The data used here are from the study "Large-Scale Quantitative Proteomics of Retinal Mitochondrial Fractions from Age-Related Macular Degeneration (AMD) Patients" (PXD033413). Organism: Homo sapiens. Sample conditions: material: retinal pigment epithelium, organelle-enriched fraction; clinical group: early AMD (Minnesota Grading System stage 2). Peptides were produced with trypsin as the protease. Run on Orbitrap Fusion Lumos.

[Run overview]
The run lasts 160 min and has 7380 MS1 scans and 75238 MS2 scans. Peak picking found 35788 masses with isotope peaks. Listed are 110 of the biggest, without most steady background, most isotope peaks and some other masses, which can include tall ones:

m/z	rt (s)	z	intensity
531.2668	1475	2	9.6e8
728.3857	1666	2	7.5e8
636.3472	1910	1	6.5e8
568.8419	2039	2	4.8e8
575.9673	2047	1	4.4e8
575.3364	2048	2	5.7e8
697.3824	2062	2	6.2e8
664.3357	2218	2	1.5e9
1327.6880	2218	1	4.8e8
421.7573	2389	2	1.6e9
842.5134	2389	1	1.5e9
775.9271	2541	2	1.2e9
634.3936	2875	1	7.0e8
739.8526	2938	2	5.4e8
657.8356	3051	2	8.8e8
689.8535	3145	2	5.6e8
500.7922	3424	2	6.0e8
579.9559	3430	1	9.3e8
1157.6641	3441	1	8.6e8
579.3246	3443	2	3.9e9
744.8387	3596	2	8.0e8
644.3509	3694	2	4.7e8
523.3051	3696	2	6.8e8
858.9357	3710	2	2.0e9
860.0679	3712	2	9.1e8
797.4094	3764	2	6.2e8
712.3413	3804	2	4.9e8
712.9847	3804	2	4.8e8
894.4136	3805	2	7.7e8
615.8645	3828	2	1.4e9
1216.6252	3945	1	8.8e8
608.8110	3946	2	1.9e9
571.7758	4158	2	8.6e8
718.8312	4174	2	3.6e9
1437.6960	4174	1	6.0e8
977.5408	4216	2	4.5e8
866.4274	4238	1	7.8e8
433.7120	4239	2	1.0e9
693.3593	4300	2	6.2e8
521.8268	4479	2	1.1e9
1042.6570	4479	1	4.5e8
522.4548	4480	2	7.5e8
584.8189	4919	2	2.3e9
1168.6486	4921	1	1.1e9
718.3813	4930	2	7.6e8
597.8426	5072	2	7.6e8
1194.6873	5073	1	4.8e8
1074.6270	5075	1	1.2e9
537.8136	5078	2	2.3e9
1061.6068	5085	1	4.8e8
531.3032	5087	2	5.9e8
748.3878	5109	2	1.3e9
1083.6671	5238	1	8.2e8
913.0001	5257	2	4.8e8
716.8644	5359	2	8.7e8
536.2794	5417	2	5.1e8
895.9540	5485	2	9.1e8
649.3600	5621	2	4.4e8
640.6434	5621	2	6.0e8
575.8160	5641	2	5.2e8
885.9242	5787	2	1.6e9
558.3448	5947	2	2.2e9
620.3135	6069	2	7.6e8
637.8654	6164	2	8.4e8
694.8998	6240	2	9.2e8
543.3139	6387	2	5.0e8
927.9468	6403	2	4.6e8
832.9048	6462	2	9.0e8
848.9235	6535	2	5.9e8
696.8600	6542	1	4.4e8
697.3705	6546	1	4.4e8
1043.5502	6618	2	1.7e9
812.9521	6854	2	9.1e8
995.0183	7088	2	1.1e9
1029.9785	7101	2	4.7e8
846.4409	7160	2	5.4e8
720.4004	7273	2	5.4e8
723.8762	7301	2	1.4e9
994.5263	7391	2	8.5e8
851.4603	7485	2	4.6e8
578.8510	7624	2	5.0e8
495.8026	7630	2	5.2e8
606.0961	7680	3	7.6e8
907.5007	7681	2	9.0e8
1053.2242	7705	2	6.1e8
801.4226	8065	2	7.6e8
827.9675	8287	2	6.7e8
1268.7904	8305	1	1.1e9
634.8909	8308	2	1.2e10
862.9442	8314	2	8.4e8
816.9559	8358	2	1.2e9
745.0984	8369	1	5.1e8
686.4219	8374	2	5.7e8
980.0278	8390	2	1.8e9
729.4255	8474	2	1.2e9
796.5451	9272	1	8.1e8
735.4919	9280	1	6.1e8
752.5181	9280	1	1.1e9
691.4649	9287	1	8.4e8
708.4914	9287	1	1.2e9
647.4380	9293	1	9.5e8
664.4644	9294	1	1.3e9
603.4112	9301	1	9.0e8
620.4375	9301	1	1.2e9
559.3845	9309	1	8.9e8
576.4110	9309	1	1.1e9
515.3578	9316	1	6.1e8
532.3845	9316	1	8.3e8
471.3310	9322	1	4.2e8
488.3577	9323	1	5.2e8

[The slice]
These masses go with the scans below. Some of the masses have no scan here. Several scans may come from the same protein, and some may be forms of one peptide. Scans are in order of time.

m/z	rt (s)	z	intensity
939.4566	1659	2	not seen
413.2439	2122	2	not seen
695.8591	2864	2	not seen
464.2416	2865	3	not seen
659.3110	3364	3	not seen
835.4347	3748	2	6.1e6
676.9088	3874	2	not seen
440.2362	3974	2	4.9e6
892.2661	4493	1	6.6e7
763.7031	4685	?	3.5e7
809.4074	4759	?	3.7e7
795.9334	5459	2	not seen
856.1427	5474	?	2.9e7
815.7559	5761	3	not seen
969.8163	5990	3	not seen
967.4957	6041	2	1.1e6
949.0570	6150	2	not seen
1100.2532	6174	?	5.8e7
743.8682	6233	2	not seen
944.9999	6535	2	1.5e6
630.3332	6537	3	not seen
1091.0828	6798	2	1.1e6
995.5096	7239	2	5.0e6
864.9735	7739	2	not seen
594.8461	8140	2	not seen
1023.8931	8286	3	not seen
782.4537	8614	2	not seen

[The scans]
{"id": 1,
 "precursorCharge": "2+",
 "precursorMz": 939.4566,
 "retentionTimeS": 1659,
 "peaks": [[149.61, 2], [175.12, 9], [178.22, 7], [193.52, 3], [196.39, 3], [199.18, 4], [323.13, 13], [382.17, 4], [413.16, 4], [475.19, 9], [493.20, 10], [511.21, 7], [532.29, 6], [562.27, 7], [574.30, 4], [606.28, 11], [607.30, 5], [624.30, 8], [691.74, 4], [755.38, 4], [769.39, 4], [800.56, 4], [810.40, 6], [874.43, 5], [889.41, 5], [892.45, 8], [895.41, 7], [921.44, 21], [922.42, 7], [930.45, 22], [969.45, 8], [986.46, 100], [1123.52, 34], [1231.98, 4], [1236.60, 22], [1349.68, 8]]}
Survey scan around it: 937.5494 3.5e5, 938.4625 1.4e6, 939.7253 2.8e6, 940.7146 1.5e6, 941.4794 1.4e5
Peptide candidates:
1. EPNSTILHPNGGTEQGAR (fairly confident)
From: Plasma membrane ascorbate-dependent reductase CYBRD1 (CYBRD1, Q53TN4)
Fragment assignments: y1 = 175.12, y9 = 889.41, y10 = 986.46, y11 = 1123.52, y12 = 1236.60, y13 = 1349.68, y15++ = 769.39, b7 = 755.38, b8 = 892.45, b3-H2O = 323.13, b5-H2O = 511.21, b6-H2O = 624.30, b8-H2O = 874.43, precursor-H2O++ = 930.45

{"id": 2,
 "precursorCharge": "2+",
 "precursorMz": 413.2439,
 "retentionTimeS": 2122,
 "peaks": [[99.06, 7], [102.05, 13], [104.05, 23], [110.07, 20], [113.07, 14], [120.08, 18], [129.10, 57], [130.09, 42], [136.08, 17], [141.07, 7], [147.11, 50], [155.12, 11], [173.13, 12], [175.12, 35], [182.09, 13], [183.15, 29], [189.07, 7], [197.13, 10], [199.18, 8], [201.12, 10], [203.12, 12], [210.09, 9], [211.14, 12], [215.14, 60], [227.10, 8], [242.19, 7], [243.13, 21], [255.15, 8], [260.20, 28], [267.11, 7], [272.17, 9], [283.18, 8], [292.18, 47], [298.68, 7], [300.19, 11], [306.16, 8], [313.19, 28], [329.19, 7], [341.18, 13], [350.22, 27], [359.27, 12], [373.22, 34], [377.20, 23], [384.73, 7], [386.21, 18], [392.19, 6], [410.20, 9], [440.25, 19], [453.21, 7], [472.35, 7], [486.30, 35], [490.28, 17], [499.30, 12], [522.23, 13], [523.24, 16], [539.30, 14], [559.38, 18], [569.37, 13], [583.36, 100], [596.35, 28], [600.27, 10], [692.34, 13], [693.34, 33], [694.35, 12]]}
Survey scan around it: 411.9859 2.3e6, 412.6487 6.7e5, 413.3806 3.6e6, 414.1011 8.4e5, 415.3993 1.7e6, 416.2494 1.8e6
Peptide candidates:
1. LEPLTPR (confident)
From: Sphingosine kinase 2 (SPHK2, Q9NRA0)
Fragment assignments: y1 = 175.12, y2 = 272.17, y3 = 373.22, y4 = 486.30, y5 = 583.36, y5++ = 292.18, b2 = 243.13, y2-NH3 = 255.15, y5-H2O++ = 283.18, a2 = 215.14, E immonium = 102.05

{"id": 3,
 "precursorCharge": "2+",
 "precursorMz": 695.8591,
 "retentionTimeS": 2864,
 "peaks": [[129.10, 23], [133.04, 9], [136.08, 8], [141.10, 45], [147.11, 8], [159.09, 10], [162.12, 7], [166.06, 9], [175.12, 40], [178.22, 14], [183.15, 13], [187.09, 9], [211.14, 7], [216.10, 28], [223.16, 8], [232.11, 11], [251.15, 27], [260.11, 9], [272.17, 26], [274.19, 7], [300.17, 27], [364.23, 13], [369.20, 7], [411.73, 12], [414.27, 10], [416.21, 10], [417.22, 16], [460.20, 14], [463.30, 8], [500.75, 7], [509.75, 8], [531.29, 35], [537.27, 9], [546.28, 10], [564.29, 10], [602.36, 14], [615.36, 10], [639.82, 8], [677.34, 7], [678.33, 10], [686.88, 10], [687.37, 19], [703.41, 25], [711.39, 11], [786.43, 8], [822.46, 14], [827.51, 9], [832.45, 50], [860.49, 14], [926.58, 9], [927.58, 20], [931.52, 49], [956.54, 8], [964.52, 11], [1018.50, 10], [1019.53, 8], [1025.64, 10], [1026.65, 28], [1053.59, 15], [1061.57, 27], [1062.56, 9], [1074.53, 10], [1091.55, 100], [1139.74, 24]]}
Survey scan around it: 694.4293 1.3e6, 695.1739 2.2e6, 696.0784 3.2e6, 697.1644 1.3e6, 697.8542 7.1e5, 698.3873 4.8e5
Peptide candidates:
1. LWC(+57.02)VETGEIKR (confident)
From: Target of rapamycin complex subunit LST8 (MLST8, Q9BVC4)
Fragment assignments: y1 = 175.12, y5 = 602.36, y6 = 703.41, y7 = 832.45, y8 = 931.52, y9 = 1091.55, y9++ = 546.28, b2 = 300.17, b3 = 460.20, y9-NH3 = 1074.53, y9-H2O++ = 537.27, a2 = 272.17, C(cam) immonium = 133.04, W immonium = 159.09

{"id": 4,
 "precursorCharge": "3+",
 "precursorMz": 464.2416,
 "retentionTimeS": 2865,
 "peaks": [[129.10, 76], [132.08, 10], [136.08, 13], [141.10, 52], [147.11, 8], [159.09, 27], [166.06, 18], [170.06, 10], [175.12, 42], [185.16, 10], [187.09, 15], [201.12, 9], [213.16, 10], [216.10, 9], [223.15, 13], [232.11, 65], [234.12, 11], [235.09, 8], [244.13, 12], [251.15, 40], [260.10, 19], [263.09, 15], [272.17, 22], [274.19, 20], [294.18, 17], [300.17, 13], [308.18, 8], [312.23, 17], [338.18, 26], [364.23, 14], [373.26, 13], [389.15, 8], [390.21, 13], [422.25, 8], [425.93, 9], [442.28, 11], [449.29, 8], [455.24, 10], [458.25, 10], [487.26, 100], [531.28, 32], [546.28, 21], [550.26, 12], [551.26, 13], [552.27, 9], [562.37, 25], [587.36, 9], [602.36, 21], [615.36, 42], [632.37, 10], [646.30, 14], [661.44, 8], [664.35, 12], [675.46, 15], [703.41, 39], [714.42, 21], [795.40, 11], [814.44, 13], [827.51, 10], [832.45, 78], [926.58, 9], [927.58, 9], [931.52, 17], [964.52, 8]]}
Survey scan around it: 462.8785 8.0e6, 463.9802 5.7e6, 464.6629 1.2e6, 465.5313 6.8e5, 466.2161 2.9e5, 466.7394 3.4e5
The same neutral mass as scan 3, at another charge and at about the same time. Shared peaks include scan 3's b2, y1, y5, y6, y7, y8 and y9++.
Peptide candidates:
1. LWC(+57.02)VETGEIKR (confident)
From: Target of rapamycin complex subunit LST8 (MLST8, Q9BVC4)
Fragment assignments: y1 = 175.12, y5 = 602.36, y6 = 703.41, y7 = 832.45, y8 = 931.52, y9++ = 546.28, b2 = 300.17, y7-H2O = 814.44, a2 = 272.17, internal C(+57.02)VE = 389.15, W immonium = 159.09
Another precursor seems to contribute: IHLVVLVKPSGAR, charge 3, m/z 463.63; its peaks: b2 = 251.15, b3 = 364.23, y4 = 390.21, y5 = 487.26, b5 = 562.37, y6 = 615.36, b6 = 675.46, y7 = 714.42, y8 = 827.51, y9 = 926.58

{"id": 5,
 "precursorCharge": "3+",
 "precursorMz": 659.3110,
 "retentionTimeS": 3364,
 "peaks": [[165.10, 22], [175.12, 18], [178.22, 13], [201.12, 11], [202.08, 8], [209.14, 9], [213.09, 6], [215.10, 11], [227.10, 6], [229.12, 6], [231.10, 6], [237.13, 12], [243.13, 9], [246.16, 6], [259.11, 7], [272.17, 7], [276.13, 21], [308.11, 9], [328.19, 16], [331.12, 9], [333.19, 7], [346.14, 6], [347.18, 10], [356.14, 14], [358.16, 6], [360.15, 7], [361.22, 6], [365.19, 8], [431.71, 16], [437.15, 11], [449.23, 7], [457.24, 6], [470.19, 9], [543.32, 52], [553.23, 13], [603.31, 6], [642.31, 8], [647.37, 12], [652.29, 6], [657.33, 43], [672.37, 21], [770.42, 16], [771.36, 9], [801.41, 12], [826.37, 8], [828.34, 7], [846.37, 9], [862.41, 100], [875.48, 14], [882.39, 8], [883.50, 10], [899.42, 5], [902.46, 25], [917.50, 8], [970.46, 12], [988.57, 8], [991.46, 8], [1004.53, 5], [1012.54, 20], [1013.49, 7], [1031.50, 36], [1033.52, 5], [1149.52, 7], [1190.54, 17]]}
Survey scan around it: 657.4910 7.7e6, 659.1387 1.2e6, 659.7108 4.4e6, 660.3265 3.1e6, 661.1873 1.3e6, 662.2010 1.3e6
Peptide candidates:
1. FQPEENTVETEEPLSAR (confident)
From: GRAM domain-containing protein 4 (GRAMD4, Q6IC98)
Fragment assignments: y1 = 175.12, y2 = 246.16, y3 = 333.19, y5 = 543.32, y5++ = 272.17, y6 = 672.37, y7 = 801.41, y8 = 902.46, y9 = 1031.50, b2 = 276.13, b7 = 846.37, y9-H2O = 1013.49, b2-NH3 = 259.11, b7-H2O = 828.34, internal PEE = 356.14, internal PEEN = 470.19

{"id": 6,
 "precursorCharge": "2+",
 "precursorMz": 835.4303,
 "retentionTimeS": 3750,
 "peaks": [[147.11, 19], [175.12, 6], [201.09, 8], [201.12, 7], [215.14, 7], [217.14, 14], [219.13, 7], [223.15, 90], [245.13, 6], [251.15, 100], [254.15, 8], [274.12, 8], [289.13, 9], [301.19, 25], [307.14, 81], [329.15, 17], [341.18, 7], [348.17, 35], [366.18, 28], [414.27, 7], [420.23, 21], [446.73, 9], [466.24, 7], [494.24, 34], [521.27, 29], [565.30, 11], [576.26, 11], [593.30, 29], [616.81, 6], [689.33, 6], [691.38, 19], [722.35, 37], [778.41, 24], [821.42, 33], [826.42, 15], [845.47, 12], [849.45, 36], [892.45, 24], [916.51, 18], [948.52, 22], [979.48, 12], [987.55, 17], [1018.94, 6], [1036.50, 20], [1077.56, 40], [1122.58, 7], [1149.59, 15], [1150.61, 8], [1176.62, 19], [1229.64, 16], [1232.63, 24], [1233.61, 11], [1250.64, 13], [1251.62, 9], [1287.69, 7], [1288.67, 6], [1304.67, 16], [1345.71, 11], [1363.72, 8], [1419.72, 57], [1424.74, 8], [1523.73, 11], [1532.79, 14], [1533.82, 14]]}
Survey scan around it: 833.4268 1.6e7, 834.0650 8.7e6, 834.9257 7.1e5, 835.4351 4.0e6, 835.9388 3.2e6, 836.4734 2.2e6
Peptide candidates:
1. HLDQVEVASGLTLC(+57.02)K (confident)
From: Cathepsin D (CTSD, P07339)
Fragment assignments: y1 = 147.11, y2 = 307.14, y3 = 420.23, y4 = 521.27, y6 = 691.38, y7 = 778.41, y8 = 849.45, y9 = 948.52, y10 = 1077.56, y11 = 1176.62, y13 = 1419.72, y14 = 1532.79, b2 = 251.15, b3 = 366.18, b4 = 494.24, b5 = 593.30, b6 = 722.35, b7 = 821.42, b8 = 892.45, b8++ = 446.73, b9 = 979.48, b10 = 1036.50, b11 = 1149.59, b12 = 1250.64, b13 = 1363.72, y2-H2O = 289.13, b3-H2O = 348.17, b12-H2O = 1232.63, b12-NH3 = 1233.61, b12-H2O++ = 616.81, b13-H2O = 1345.71, a2 = 223.15, a4 = 466.24, a5 = 565.30, precursor-H2O++ = 826.42, internal LT = 215.14, internal LC(+57.02) = 274.12

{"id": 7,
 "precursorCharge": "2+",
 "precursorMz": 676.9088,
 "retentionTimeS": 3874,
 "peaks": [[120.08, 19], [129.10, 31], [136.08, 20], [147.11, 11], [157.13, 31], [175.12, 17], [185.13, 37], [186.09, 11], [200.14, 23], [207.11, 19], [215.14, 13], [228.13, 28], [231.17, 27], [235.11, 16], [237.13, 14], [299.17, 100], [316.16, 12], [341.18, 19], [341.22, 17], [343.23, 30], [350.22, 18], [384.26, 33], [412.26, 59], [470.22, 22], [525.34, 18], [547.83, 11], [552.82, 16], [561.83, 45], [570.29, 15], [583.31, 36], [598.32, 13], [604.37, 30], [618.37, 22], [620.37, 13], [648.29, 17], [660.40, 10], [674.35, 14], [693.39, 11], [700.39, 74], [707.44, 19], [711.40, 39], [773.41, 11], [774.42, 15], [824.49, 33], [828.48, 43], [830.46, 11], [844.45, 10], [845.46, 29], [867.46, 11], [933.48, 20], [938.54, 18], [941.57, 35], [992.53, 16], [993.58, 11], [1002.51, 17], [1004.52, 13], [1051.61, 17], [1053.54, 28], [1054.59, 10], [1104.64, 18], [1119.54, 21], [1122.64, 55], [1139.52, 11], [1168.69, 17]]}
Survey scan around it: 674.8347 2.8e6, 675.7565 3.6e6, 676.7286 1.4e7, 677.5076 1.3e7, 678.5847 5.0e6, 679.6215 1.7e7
Peptide candidates:
1. IANLLKPDKEIV (confident)
From: Retinol-binding protein 1 (RBP1, P09455)
Fragment assignments: y2 = 231.17, y6 = 700.39, y7 = 828.48, y8 = 941.57, y10 = 1168.69, y11++ = 620.37, b2 = 185.13, b3 = 299.17, b4 = 412.26, b5 = 525.34, b10 = 1122.64, b10++ = 561.83, b11++ = 618.37, b10-H2O = 1104.64, b10-H2O++ = 552.82, a2 = 157.13, a4 = 384.26, internal AN = 186.09, internal NL-CO = 200.14, internal NL = 228.13, internal KPD = 341.18, internal NLL = 341.22, internal PDKE = 470.22, internal PDKEI = 583.31

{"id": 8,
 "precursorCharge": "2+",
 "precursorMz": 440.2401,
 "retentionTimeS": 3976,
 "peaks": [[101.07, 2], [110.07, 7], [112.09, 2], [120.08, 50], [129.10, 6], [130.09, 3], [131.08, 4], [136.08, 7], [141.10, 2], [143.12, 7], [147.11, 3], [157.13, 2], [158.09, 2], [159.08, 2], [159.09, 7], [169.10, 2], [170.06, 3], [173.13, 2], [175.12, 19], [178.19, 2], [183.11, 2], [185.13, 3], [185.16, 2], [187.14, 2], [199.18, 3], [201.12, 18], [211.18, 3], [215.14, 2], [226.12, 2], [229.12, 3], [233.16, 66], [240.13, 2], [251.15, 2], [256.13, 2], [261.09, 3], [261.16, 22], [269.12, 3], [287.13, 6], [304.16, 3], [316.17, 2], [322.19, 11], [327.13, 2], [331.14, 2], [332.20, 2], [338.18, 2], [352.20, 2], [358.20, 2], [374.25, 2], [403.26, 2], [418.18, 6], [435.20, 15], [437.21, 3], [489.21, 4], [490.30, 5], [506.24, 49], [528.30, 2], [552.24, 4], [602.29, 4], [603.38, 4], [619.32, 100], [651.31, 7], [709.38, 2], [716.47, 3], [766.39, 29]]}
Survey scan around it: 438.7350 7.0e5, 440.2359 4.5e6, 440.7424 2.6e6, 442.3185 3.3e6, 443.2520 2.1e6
Peptide candidates:
1. LFLAMER (confident)
From: Sphingosine kinase 2 (SPHK2, Q9NRA0)
Fragment assignments: y1 = 175.12, y2 = 304.16, y3 = 435.20, y4 = 506.24, y5 = 619.32, y6 = 766.39, b2 = 261.16, b3 = 374.25, y1-NH3 = 158.09, y2-NH3 = 287.13, y3-NH3 = 418.18, y4-NH3 = 489.21, y5-NH3 = 602.29, a2 = 233.16, internal LA-CO = 157.13, internal LA = 185.13, internal ME = 261.09, internal LAM = 316.17, internal FLA = 332.20, R-NH3 immonium = 112.09, F immonium = 120.08

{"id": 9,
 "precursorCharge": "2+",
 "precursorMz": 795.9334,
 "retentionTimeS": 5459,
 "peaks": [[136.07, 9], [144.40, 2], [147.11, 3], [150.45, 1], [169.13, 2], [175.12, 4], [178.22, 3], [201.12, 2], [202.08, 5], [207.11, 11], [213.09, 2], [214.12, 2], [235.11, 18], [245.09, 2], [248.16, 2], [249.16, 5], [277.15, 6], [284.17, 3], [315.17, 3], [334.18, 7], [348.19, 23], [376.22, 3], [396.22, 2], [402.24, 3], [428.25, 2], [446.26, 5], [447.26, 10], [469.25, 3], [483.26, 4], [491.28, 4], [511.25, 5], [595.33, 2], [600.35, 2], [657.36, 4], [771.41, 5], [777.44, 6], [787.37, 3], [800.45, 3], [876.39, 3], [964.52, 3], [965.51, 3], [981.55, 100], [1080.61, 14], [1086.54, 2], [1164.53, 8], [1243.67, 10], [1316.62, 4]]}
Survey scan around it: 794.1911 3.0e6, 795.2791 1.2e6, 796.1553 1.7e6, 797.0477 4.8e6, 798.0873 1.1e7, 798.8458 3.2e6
Peptide candidates:
1. AYLYVPLNGSQPIR (confident)
From: Protein FAM221A (FAM221A, A4D161)
Fragment assignments: y1 = 175.12, y5 = 600.35, y6 = 657.36, y7 = 771.41, y9 = 981.55, y9++ = 491.28, y10 = 1080.61, y11 = 1243.67, b2 = 235.11, b3 = 348.19, b4 = 511.25, y9-NH3 = 964.52, a2 = 207.11, a4 = 483.26, internal YL-CO = 249.16, internal YL = 277.15, internal LYV = 376.22, Y immonium = 136.07

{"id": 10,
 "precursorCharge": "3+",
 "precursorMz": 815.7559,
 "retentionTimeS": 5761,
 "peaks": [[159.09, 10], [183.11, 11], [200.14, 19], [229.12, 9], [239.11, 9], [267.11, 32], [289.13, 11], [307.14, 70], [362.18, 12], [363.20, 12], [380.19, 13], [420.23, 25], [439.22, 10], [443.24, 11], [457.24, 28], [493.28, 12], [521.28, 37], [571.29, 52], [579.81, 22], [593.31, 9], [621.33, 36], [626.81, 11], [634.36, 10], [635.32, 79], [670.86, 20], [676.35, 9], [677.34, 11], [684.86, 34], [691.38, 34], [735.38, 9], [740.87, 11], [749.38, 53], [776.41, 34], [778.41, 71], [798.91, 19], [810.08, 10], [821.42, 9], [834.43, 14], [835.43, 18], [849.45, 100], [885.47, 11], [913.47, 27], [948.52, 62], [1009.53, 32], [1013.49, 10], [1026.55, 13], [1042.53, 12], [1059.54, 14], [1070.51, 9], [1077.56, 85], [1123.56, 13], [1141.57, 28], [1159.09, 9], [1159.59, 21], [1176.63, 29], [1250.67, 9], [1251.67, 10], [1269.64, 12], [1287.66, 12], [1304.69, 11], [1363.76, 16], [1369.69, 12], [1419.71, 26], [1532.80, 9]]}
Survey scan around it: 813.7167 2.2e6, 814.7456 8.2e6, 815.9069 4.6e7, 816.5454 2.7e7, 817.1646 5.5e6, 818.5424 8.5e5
Against scan 6, the neutral mass is about 775.40 Da heavier. Shared peaks include that scan's y6, y7, y8, y9, y10, y11, y13 and y14. Moved by the same mass, divided by the ion's charge: scan 6's b2 to 1026.55 (b8 here), b3 to 1141.57 (b9 here), b4 to 1269.64 (b10 here), b8++ to 834.43 (b14++ here).
Peptide candidates:
1. KAYWQVHLDQVEVASGLTLC(+57.02)K (confident)
From: Cathepsin D (CTSD, P07339)
Fragment assignments: y2 = 307.14, y3 = 420.23, y4 = 521.28, y5 = 634.36, y6 = 691.38, y7 = 778.41, y8 = 849.45, y9 = 948.52, y10 = 1077.56, y11 = 1176.63, y12 = 1304.69, y13 = 1419.71, y14 = 1532.80, y15++ = 835.43, y19++ = 1123.56, y20++ = 1159.09, b2 = 200.14, b3 = 363.20, b5 = 677.34, b6 = 776.41, b7 = 913.47, b7++ = 457.24, b8 = 1026.55, b9 = 1141.57, b9++ = 571.29, b10 = 1269.64, b10++ = 635.32, b11++ = 684.86, b12++ = 749.38, b13++ = 798.91, b14++ = 834.43, y2-H2O = 289.13, y10-H2O = 1059.54, y11-H2O++ = 579.81, y12-NH3 = 1287.66, b2-NH3 = 183.11, b6-NH3++ = 380.19, b10-NH3++ = 626.81, b11-NH3++ = 676.35, b12-NH3++ = 740.87, a7 = 885.47, precursor-NH3+++ = 810.08, internal LD = 229.12, W immonium = 159.09, y20++ isotope = 1159.59

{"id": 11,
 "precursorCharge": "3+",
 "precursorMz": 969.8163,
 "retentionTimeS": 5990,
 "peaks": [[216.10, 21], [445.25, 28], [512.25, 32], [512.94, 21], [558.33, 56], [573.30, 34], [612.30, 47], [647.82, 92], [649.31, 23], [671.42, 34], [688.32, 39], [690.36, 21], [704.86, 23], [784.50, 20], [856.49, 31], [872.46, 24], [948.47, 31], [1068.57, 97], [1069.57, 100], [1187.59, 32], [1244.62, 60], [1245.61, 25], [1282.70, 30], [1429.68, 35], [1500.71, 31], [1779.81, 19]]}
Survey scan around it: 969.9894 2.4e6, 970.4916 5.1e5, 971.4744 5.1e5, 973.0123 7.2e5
Peptide candidates:
1. AEHHGLAGHLAEALAGQGPAAGLEMLEEK (fairly confident)
From: Kinesin light chain 3 (KLC3, Q6P597)
Fragment assignments: y5 = 649.31, y8 = 948.47, y11 = 1187.59, y12 = 1244.62, y14 = 1429.68, y15 = 1500.71, b10++ = 512.25, b12++ = 612.30, b13++ = 647.82

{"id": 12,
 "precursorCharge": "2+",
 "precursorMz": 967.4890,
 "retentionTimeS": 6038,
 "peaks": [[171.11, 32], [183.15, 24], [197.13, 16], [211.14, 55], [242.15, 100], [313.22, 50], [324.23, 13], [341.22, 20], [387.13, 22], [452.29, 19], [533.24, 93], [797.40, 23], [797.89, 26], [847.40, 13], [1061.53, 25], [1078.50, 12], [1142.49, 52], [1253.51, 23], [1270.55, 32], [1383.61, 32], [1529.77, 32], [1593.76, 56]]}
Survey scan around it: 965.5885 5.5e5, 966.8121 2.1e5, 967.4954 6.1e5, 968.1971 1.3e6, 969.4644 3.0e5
Peptide candidates:
1. IGAVPLIQGEYM(+15.99)IPC(+57.02)EK (fairly confident)
From: Cathepsin D (CTSD, P07339)
Fragment assignments: y4 = 533.24, y9 = 1142.49, y10 = 1270.55, y11 = 1383.61, y13 = 1593.76, y13++ = 797.40, b2 = 171.11, b3 = 242.15, b4 = 341.22, y10-NH3 = 1253.51, y13-CH4SO = 1529.77, a4 = 313.22, internal PL-CO = 183.15, internal VP = 197.13, internal PL = 211.14, internal PLI = 324.23, internal PLIQ = 452.29, y13++ isotope = 797.89

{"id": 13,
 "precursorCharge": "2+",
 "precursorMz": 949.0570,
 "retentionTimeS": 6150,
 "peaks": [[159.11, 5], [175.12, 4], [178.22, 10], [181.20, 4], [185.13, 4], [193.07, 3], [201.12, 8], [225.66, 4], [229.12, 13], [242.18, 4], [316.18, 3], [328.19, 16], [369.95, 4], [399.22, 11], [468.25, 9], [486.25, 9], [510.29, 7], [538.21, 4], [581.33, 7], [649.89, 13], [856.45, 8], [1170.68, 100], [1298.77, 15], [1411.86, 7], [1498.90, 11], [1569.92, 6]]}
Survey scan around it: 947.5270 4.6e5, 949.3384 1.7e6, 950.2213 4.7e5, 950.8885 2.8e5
Peptide candidates:
1. DLVASLKPGTQVIVLSTR (fairly confident)
From: Sec1 family domain-containing protein 2 (SCFD2, Q8WU76)
Fragment assignments: y1 = 175.12, y11 = 1170.68, y12 = 1298.77, y12++ = 649.89, y13 = 1411.86, y14 = 1498.90, y15 = 1569.92, b2 = 229.12, b3 = 328.19, b4 = 399.22, b5 = 486.25, b5-H2O = 468.25, b6-H2O = 581.33, a2 = 201.12, internal LK = 242.18

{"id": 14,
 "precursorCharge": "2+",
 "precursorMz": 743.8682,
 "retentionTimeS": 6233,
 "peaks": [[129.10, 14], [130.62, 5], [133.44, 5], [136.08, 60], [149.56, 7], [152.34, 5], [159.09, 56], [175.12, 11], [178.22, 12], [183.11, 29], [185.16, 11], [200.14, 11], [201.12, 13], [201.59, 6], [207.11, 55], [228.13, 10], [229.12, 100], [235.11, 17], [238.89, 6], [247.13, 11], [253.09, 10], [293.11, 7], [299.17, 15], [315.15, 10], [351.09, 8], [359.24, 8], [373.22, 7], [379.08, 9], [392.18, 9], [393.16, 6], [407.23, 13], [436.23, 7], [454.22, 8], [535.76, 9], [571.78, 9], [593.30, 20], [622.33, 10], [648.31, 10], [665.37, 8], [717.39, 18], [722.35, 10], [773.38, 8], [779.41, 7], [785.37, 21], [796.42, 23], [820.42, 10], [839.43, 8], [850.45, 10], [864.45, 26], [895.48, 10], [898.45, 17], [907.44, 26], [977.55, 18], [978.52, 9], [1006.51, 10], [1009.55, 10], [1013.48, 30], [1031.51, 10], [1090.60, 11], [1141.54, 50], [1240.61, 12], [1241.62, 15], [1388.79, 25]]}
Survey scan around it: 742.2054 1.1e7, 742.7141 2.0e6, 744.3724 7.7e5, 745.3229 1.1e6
Peptide candidates:
1. AYWQVHLDQVEV (confident)
From: Cathepsin D (CTSD, P07339)
Fragment assignments: y2 = 247.13, y7 = 839.43, b2 = 235.11, b5 = 648.31, b6 = 785.37, b7 = 898.45, b8 = 1013.48, b9 = 1141.54, b10 = 1240.61, y2-H2O = 229.12, a2 = 207.11, internal QV-CO = 200.14, internal QV = 228.13, internal WQ = 315.15, Y immonium = 136.08, W immonium = 159.09, b10 isotope = 1241.62

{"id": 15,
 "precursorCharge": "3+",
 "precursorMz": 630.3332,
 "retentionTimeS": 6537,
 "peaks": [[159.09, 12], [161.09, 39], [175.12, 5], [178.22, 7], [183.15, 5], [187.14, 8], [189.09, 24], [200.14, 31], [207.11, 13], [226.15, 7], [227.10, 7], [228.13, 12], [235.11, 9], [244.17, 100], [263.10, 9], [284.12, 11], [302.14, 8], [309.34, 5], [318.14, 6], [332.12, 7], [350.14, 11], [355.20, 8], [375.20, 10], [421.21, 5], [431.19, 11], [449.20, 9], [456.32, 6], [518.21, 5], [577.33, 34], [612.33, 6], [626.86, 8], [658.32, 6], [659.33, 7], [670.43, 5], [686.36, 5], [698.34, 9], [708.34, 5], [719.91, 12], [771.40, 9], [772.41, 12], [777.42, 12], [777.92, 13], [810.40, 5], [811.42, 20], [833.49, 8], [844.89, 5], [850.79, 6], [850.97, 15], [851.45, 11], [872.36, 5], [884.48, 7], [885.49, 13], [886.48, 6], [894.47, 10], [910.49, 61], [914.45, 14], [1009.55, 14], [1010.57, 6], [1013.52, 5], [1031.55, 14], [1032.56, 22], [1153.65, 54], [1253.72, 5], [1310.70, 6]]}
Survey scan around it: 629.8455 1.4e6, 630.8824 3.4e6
Peptide candidates:
1. TSFDSVVPEKLDDLVPK (confident)
From: Alpha-1,3/1,6-mannosyltransferase ALG2 (ALG2, Q9H553)
Fragment assignments: y2 = 244.17, y4 = 456.32, y6 = 686.36, y10 = 1153.65, y10++ = 577.33, y11++ = 626.86, y13++ = 719.91, y14++ = 777.42, y15++ = 850.97, y16++ = 894.47, b2 = 189.09, y2-H2O = 226.15, b3-H2O = 318.14, b13-H2O++ = 708.34, a2 = 161.09, internal DSV-H2O = 284.12, internal DSV = 302.14, internal SFD-H2O = 332.12, internal SFD = 350.14, internal PEK = 355.20, internal FDSV = 449.20, y14++ isotope = 777.92

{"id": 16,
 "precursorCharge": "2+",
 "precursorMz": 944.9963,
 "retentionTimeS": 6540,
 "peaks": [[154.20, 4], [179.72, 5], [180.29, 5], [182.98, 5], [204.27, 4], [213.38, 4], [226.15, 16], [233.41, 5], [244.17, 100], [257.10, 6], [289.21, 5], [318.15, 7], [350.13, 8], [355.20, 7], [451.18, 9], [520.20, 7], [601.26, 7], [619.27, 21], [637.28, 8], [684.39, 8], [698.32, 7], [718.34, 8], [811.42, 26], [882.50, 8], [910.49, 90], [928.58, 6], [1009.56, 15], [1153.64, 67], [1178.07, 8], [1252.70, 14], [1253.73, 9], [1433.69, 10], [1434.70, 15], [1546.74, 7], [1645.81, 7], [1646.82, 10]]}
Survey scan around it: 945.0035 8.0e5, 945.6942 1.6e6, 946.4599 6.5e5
Peptide candidates:
1. TSFDSVVPEKLDDLVPK (fairly confident)
From: Alpha-1,3/1,6-mannosyltransferase ALG2 (ALG2, Q9H553)
Fragment assignments: y2 = 244.17, y10 = 1153.64, y11 = 1252.70, b4 = 451.18, b6 = 637.28, b13 = 1433.69, b14 = 1546.74, b15 = 1645.81, y2-H2O = 226.15, b3-H2O = 318.15, b5-H2O = 520.20, b6-H2O = 619.27, b7-H2O = 718.34, internal SFD = 350.13, b13 isotope = 1434.70, b15 isotope = 1646.82

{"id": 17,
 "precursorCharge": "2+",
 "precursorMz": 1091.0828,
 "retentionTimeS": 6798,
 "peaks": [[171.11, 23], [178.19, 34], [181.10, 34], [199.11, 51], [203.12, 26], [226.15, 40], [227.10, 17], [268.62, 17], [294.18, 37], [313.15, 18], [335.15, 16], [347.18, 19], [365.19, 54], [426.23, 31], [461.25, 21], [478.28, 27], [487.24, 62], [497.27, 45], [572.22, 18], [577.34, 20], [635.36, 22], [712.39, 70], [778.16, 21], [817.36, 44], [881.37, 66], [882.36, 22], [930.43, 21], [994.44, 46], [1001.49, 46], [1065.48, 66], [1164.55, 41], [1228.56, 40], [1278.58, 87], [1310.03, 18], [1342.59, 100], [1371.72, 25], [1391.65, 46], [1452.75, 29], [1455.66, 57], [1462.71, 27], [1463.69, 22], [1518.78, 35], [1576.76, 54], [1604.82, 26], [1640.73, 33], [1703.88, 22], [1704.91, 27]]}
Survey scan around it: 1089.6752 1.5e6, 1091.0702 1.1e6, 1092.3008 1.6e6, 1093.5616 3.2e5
Peptide candidates:
1. QVHLVSPLTTYMVPKPEEI (fairly confident)
From: Lipid scramblase CLPTM1L (CLPTM1L, Q96KA5)
Fragment assignments: y4 = 487.24, y6 = 712.39, y14 = 1604.82, y15 = 1703.88, b3 = 365.19, b4 = 478.28, b5 = 577.34, b3-H2O = 347.18, b4-NH3 = 461.25, b13-NH3 = 1452.75

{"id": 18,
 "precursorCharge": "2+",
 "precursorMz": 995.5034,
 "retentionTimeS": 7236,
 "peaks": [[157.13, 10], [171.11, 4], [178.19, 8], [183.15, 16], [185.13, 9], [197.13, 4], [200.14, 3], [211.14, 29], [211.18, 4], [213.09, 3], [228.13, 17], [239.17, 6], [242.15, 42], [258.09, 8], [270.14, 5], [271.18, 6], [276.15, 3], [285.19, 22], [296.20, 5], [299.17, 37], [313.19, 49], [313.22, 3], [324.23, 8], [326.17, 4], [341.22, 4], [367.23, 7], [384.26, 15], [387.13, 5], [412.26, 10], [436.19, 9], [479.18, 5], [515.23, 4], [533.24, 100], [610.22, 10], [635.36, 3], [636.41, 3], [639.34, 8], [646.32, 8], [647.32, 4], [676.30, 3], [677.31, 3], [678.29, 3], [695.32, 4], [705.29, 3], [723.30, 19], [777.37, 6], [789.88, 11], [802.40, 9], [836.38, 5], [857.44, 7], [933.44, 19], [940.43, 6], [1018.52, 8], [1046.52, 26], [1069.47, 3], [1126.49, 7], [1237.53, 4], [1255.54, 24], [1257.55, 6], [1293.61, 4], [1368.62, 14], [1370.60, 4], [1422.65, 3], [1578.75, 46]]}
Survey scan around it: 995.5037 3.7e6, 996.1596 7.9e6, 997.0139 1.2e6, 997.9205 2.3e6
Peptide candidates:
1. AIGAVPLIQ(+0.98)GEYMIPC(+57.02)EK (confident)
From: Cathepsin D (CTSD, P07339)
Fragment assignments: y2 = 276.15, y3 = 436.19, y4 = 533.24, y5 = 646.32, y6 = 777.37, y7 = 940.43, y8 = 1069.47, y9 = 1126.49, y10 = 1255.54, y11 = 1368.62, y13 = 1578.75, y13++ = 789.88, b2 = 185.13, b3 = 242.15, b4 = 313.19, b5 = 412.26, y4-H2O = 515.23, y10-H2O = 1237.53, y11-NH3++ = 676.30, a2 = 157.13, a4 = 285.19, a5 = 384.26, internal IG = 171.11, internal PL-CO = 183.15, internal VP = 197.13, internal PL = 211.14, internal GAV = 228.13, internal PC(+57.02) = 258.09, internal PLI = 324.23, internal IGAV = 341.22, internal PC(+57.02)E = 387.13, internal Q(+0.98)GEY = 479.18, internal PLIQ(+0.98)GE = 639.34

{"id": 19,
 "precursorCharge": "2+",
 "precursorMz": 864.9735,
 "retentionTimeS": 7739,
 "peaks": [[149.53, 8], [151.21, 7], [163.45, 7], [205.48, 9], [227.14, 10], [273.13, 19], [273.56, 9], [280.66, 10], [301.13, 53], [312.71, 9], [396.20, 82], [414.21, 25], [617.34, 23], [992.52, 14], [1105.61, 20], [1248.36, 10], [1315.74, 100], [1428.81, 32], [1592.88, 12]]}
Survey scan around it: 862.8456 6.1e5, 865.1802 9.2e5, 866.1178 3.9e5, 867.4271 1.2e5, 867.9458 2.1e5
Peptide candidates:
1. HYLPILFIDQLSNR (fairly confident)
From: Lipid scramblase CLPTM1L (CLPTM1L, Q96KA5)
Fragment assignments: y5 = 617.34, y8 = 992.52, y9 = 1105.61, y11 = 1315.74, y12 = 1428.81, b2 = 301.13, b3 = 414.21, b3-H2O = 396.20, a2 = 273.13

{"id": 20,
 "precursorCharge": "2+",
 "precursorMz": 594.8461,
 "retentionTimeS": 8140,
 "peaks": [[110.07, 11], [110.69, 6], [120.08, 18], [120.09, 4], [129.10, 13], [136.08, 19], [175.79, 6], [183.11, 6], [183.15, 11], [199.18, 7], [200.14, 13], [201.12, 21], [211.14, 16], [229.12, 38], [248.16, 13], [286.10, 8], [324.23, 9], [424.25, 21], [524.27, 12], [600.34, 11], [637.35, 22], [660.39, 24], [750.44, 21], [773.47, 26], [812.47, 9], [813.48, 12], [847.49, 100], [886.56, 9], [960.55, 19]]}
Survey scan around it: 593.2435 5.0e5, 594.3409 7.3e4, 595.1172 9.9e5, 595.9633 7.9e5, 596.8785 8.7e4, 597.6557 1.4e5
Peptide candidates:
1. LDIPLLFETK (confident)
From: Dephospho-CoA kinase domain-containing protein (DCAKD, Q8WVC6)
Fragment assignments: y2 = 248.16, y4 = 524.27, y5 = 637.35, y6 = 750.44, y7 = 847.49, y7++ = 424.25, b2 = 229.12, y1-H2O = 129.10, a2 = 201.12, internal IP-CO = 183.15, internal IP = 211.14, internal IPL = 324.23, internal PLLFE = 600.34, F immonium = 120.08

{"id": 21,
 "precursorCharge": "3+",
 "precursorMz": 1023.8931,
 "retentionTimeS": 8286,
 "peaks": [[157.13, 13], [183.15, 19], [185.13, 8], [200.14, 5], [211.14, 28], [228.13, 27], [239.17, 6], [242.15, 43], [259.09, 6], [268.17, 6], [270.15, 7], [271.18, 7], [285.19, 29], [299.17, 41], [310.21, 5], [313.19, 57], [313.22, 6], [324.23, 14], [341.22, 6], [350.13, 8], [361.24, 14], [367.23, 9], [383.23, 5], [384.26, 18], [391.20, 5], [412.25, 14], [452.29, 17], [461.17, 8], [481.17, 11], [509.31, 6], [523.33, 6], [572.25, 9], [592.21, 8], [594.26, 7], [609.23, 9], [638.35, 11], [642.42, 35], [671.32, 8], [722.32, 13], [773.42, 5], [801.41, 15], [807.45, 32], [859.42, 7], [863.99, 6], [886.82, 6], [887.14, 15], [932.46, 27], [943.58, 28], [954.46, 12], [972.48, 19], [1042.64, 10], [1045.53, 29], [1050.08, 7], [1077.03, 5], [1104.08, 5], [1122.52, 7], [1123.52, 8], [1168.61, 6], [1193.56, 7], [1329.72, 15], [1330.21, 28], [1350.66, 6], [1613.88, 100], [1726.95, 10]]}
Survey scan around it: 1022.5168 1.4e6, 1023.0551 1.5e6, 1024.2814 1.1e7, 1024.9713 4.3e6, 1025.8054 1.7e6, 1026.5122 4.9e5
Peptide candidates:
1. AIGAVPLIQGEYMIPC(+57.02)EK(+57.02)VSTLPAITLK (doubtful)
2. AIGAVPLIQGEYMIPC(+57.02)E(+57.02)KVSTLPAITLK (doubtful)
From: Cathepsin D (CTSD, P07339), if the peptide is right
Fragment assignments, assuming the first: y3 = 361.24, y6 = 642.42, y9 = 943.58, y10 = 1042.64, y14 = 1613.88, y14++ = 807.45, y15++ = 863.99, y19++ = 1104.08, y23++ = 1329.72, b2 = 185.13, b3 = 242.15, b4 = 313.19, b5 = 412.25, b6 = 509.31, a2 = 157.13, a4 = 285.19, a5 = 384.26, internal PL-CO = 183.15, internal PL = 211.14, internal GAV = 228.13, internal AVP = 268.17, internal IQG = 299.17, internal VPL = 310.21, internal PLI = 324.23, internal IGAV = 341.22, internal GEY = 350.13, internal TLPA = 383.23, internal PLIQ = 452.29, internal GEYM = 481.17, internal PC(+57.02)EK(+57.02) = 572.25, internal PLIQGE = 638.35, internal PC(+57.02)EK(+57.02)V = 671.32, y23++ isotope = 1330.21

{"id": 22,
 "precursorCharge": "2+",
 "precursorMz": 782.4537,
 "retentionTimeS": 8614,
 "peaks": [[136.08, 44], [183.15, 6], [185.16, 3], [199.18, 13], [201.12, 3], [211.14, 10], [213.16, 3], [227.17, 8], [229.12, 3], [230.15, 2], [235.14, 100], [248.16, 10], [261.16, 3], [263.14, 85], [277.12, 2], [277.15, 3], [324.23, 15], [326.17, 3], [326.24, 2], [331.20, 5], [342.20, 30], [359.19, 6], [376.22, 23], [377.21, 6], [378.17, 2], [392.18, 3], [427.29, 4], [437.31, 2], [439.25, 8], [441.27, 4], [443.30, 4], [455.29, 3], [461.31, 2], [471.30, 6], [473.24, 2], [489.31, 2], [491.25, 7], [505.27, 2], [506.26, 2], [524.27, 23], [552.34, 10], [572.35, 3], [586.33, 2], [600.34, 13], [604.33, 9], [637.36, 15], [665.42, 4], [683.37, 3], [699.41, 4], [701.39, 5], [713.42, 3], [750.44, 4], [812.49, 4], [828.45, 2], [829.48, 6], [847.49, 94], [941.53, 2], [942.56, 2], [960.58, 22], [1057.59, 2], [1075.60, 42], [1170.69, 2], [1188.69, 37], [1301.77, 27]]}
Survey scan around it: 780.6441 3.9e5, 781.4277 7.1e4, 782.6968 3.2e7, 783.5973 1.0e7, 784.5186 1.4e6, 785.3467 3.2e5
Relative to scan 20, this peptide measures about 375.22 Da heavier. Shared peaks include that scan's y2, y4, y5, y6 and y7. Moved by the same mass: scan 20's b2 to 604.33 (b5 here).
Peptide candidates:
1. YVILDIPLLFETK (confident)
From: Dephospho-CoA kinase domain-containing protein (DCAKD, Q8WVC6)
Fragment assignments: y2 = 248.16, y3 = 377.21, y4 = 524.27, y5 = 637.36, y6 = 750.44, y7 = 847.49, y8 = 960.58, y9 = 1075.60, y10 = 1188.69, y11 = 1301.77, b2 = 263.14, b3 = 376.22, b4 = 489.31, b5 = 604.33, y2-H2O = 230.15, y3-H2O = 359.19, y4-H2O = 506.26, y7-H2O = 829.48, y8-H2O = 942.56, y9-H2O = 1057.59, y10-H2O = 1170.69, b4-H2O = 471.30, b5-H2O = 586.33, b6-H2O = 699.41, a2 = 235.14, a4 = 461.31, internal IP-CO = 183.15, internal VI-CO = 185.16, internal IL-CO = 199.18, internal LD-CO = 201.12, internal IP = 211.14, internal VI = 213.16, internal IL = 227.17, internal LD = 229.12, internal LF = 261.16, internal FE = 277.12, internal IPL = 324.23, internal DIP = 326.17, internal VIL = 326.24, internal ILD = 342.20, internal FET = 378.17, internal IPLL = 437.31, internal LDIP = 439.25, internal VILD = 441.27, internal ILDI = 455.29, internal LFET = 491.25, internal PLLFE = 600.34, internal PLLFET = 701.39, Y immonium = 136.08

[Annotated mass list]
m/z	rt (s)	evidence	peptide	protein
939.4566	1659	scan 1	EPNSTILHPNGGTEQGAR	CYBRD1
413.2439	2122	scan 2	LEPLTPR	SPHK2
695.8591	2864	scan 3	LWC(+57.02)VETGEIKR	MLST8
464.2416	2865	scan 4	LWC(+57.02)VETGEIKR	MLST8
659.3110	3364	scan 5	FQPEENTVETEEPLSAR	GRAMD4
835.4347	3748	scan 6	HLDQVEVASGLTLC(+57.02)K	CTSD
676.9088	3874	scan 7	IANLLKPDKEIV	RBP1
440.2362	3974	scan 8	LFLAMER	SPHK2
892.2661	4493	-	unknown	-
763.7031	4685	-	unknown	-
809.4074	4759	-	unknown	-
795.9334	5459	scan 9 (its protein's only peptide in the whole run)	AYLYVPLNGSQPIR	FAM221A (rests on one peptide)
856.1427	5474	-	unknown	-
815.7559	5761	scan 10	KAYWQVHLDQVEVASGLTLC(+57.02)K	CTSD
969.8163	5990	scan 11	AEHHGLAGHLAEALAGQGPAAGLEMLEEK	KLC3
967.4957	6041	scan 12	IGAVPLIQGEYM(+15.99)IPC(+57.02)EK	CTSD
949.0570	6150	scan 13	DLVASLKPGTQVIVLSTR	SCFD2
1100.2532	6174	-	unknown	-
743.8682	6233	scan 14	AYWQVHLDQVEV	CTSD
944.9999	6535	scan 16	TSFDSVVPEKLDDLVPK	ALG2
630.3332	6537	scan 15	TSFDSVVPEKLDDLVPK	ALG2
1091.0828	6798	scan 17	QVHLVSPLTTYMVPKPEEI	CLPTM1L
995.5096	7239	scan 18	AIGAVPLIQ(+0.98)GEYMIPC(+57.02)EK	CTSD
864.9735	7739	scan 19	HYLPILFIDQLSNR	CLPTM1L
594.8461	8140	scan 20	LDIPLLFETK	DCAKD
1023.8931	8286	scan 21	AIGAVPLIQGEYMIPC(+57.02)EK(+57.02)VSTLPAITLK (only a guess)	CTSD, if the peptide is right
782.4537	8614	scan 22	YVILDIPLLFETK	DCAKD

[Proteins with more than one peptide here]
- Scans 2 and 8: 2 peptides of Sphingosine kinase 2 (SPHK2, Q9NRA0). These scans cover residues 583-589 and 610-616 of its 654 residues.
- Scans 6, 10, 12, 14 and 18: 5 peptides of Cathepsin D (CTSD, P07339). These scans cover residues 267-287 and 314-331 of its 412 residues. Scan 21 may belong here too.
- Scans 17 and 19: 2 peptides of Lipid scramblase CLPTM1L (CLPTM1L, Q96KA5). These scans cover residues 123-141 and 208-221 of its 538 residues.
- Scans 20 and 22: 2 peptides of Dephospho-CoA kinase domain-containing protein (DCAKD, Q8WVC6). These scans cover residues 109-121 of its 231 residues.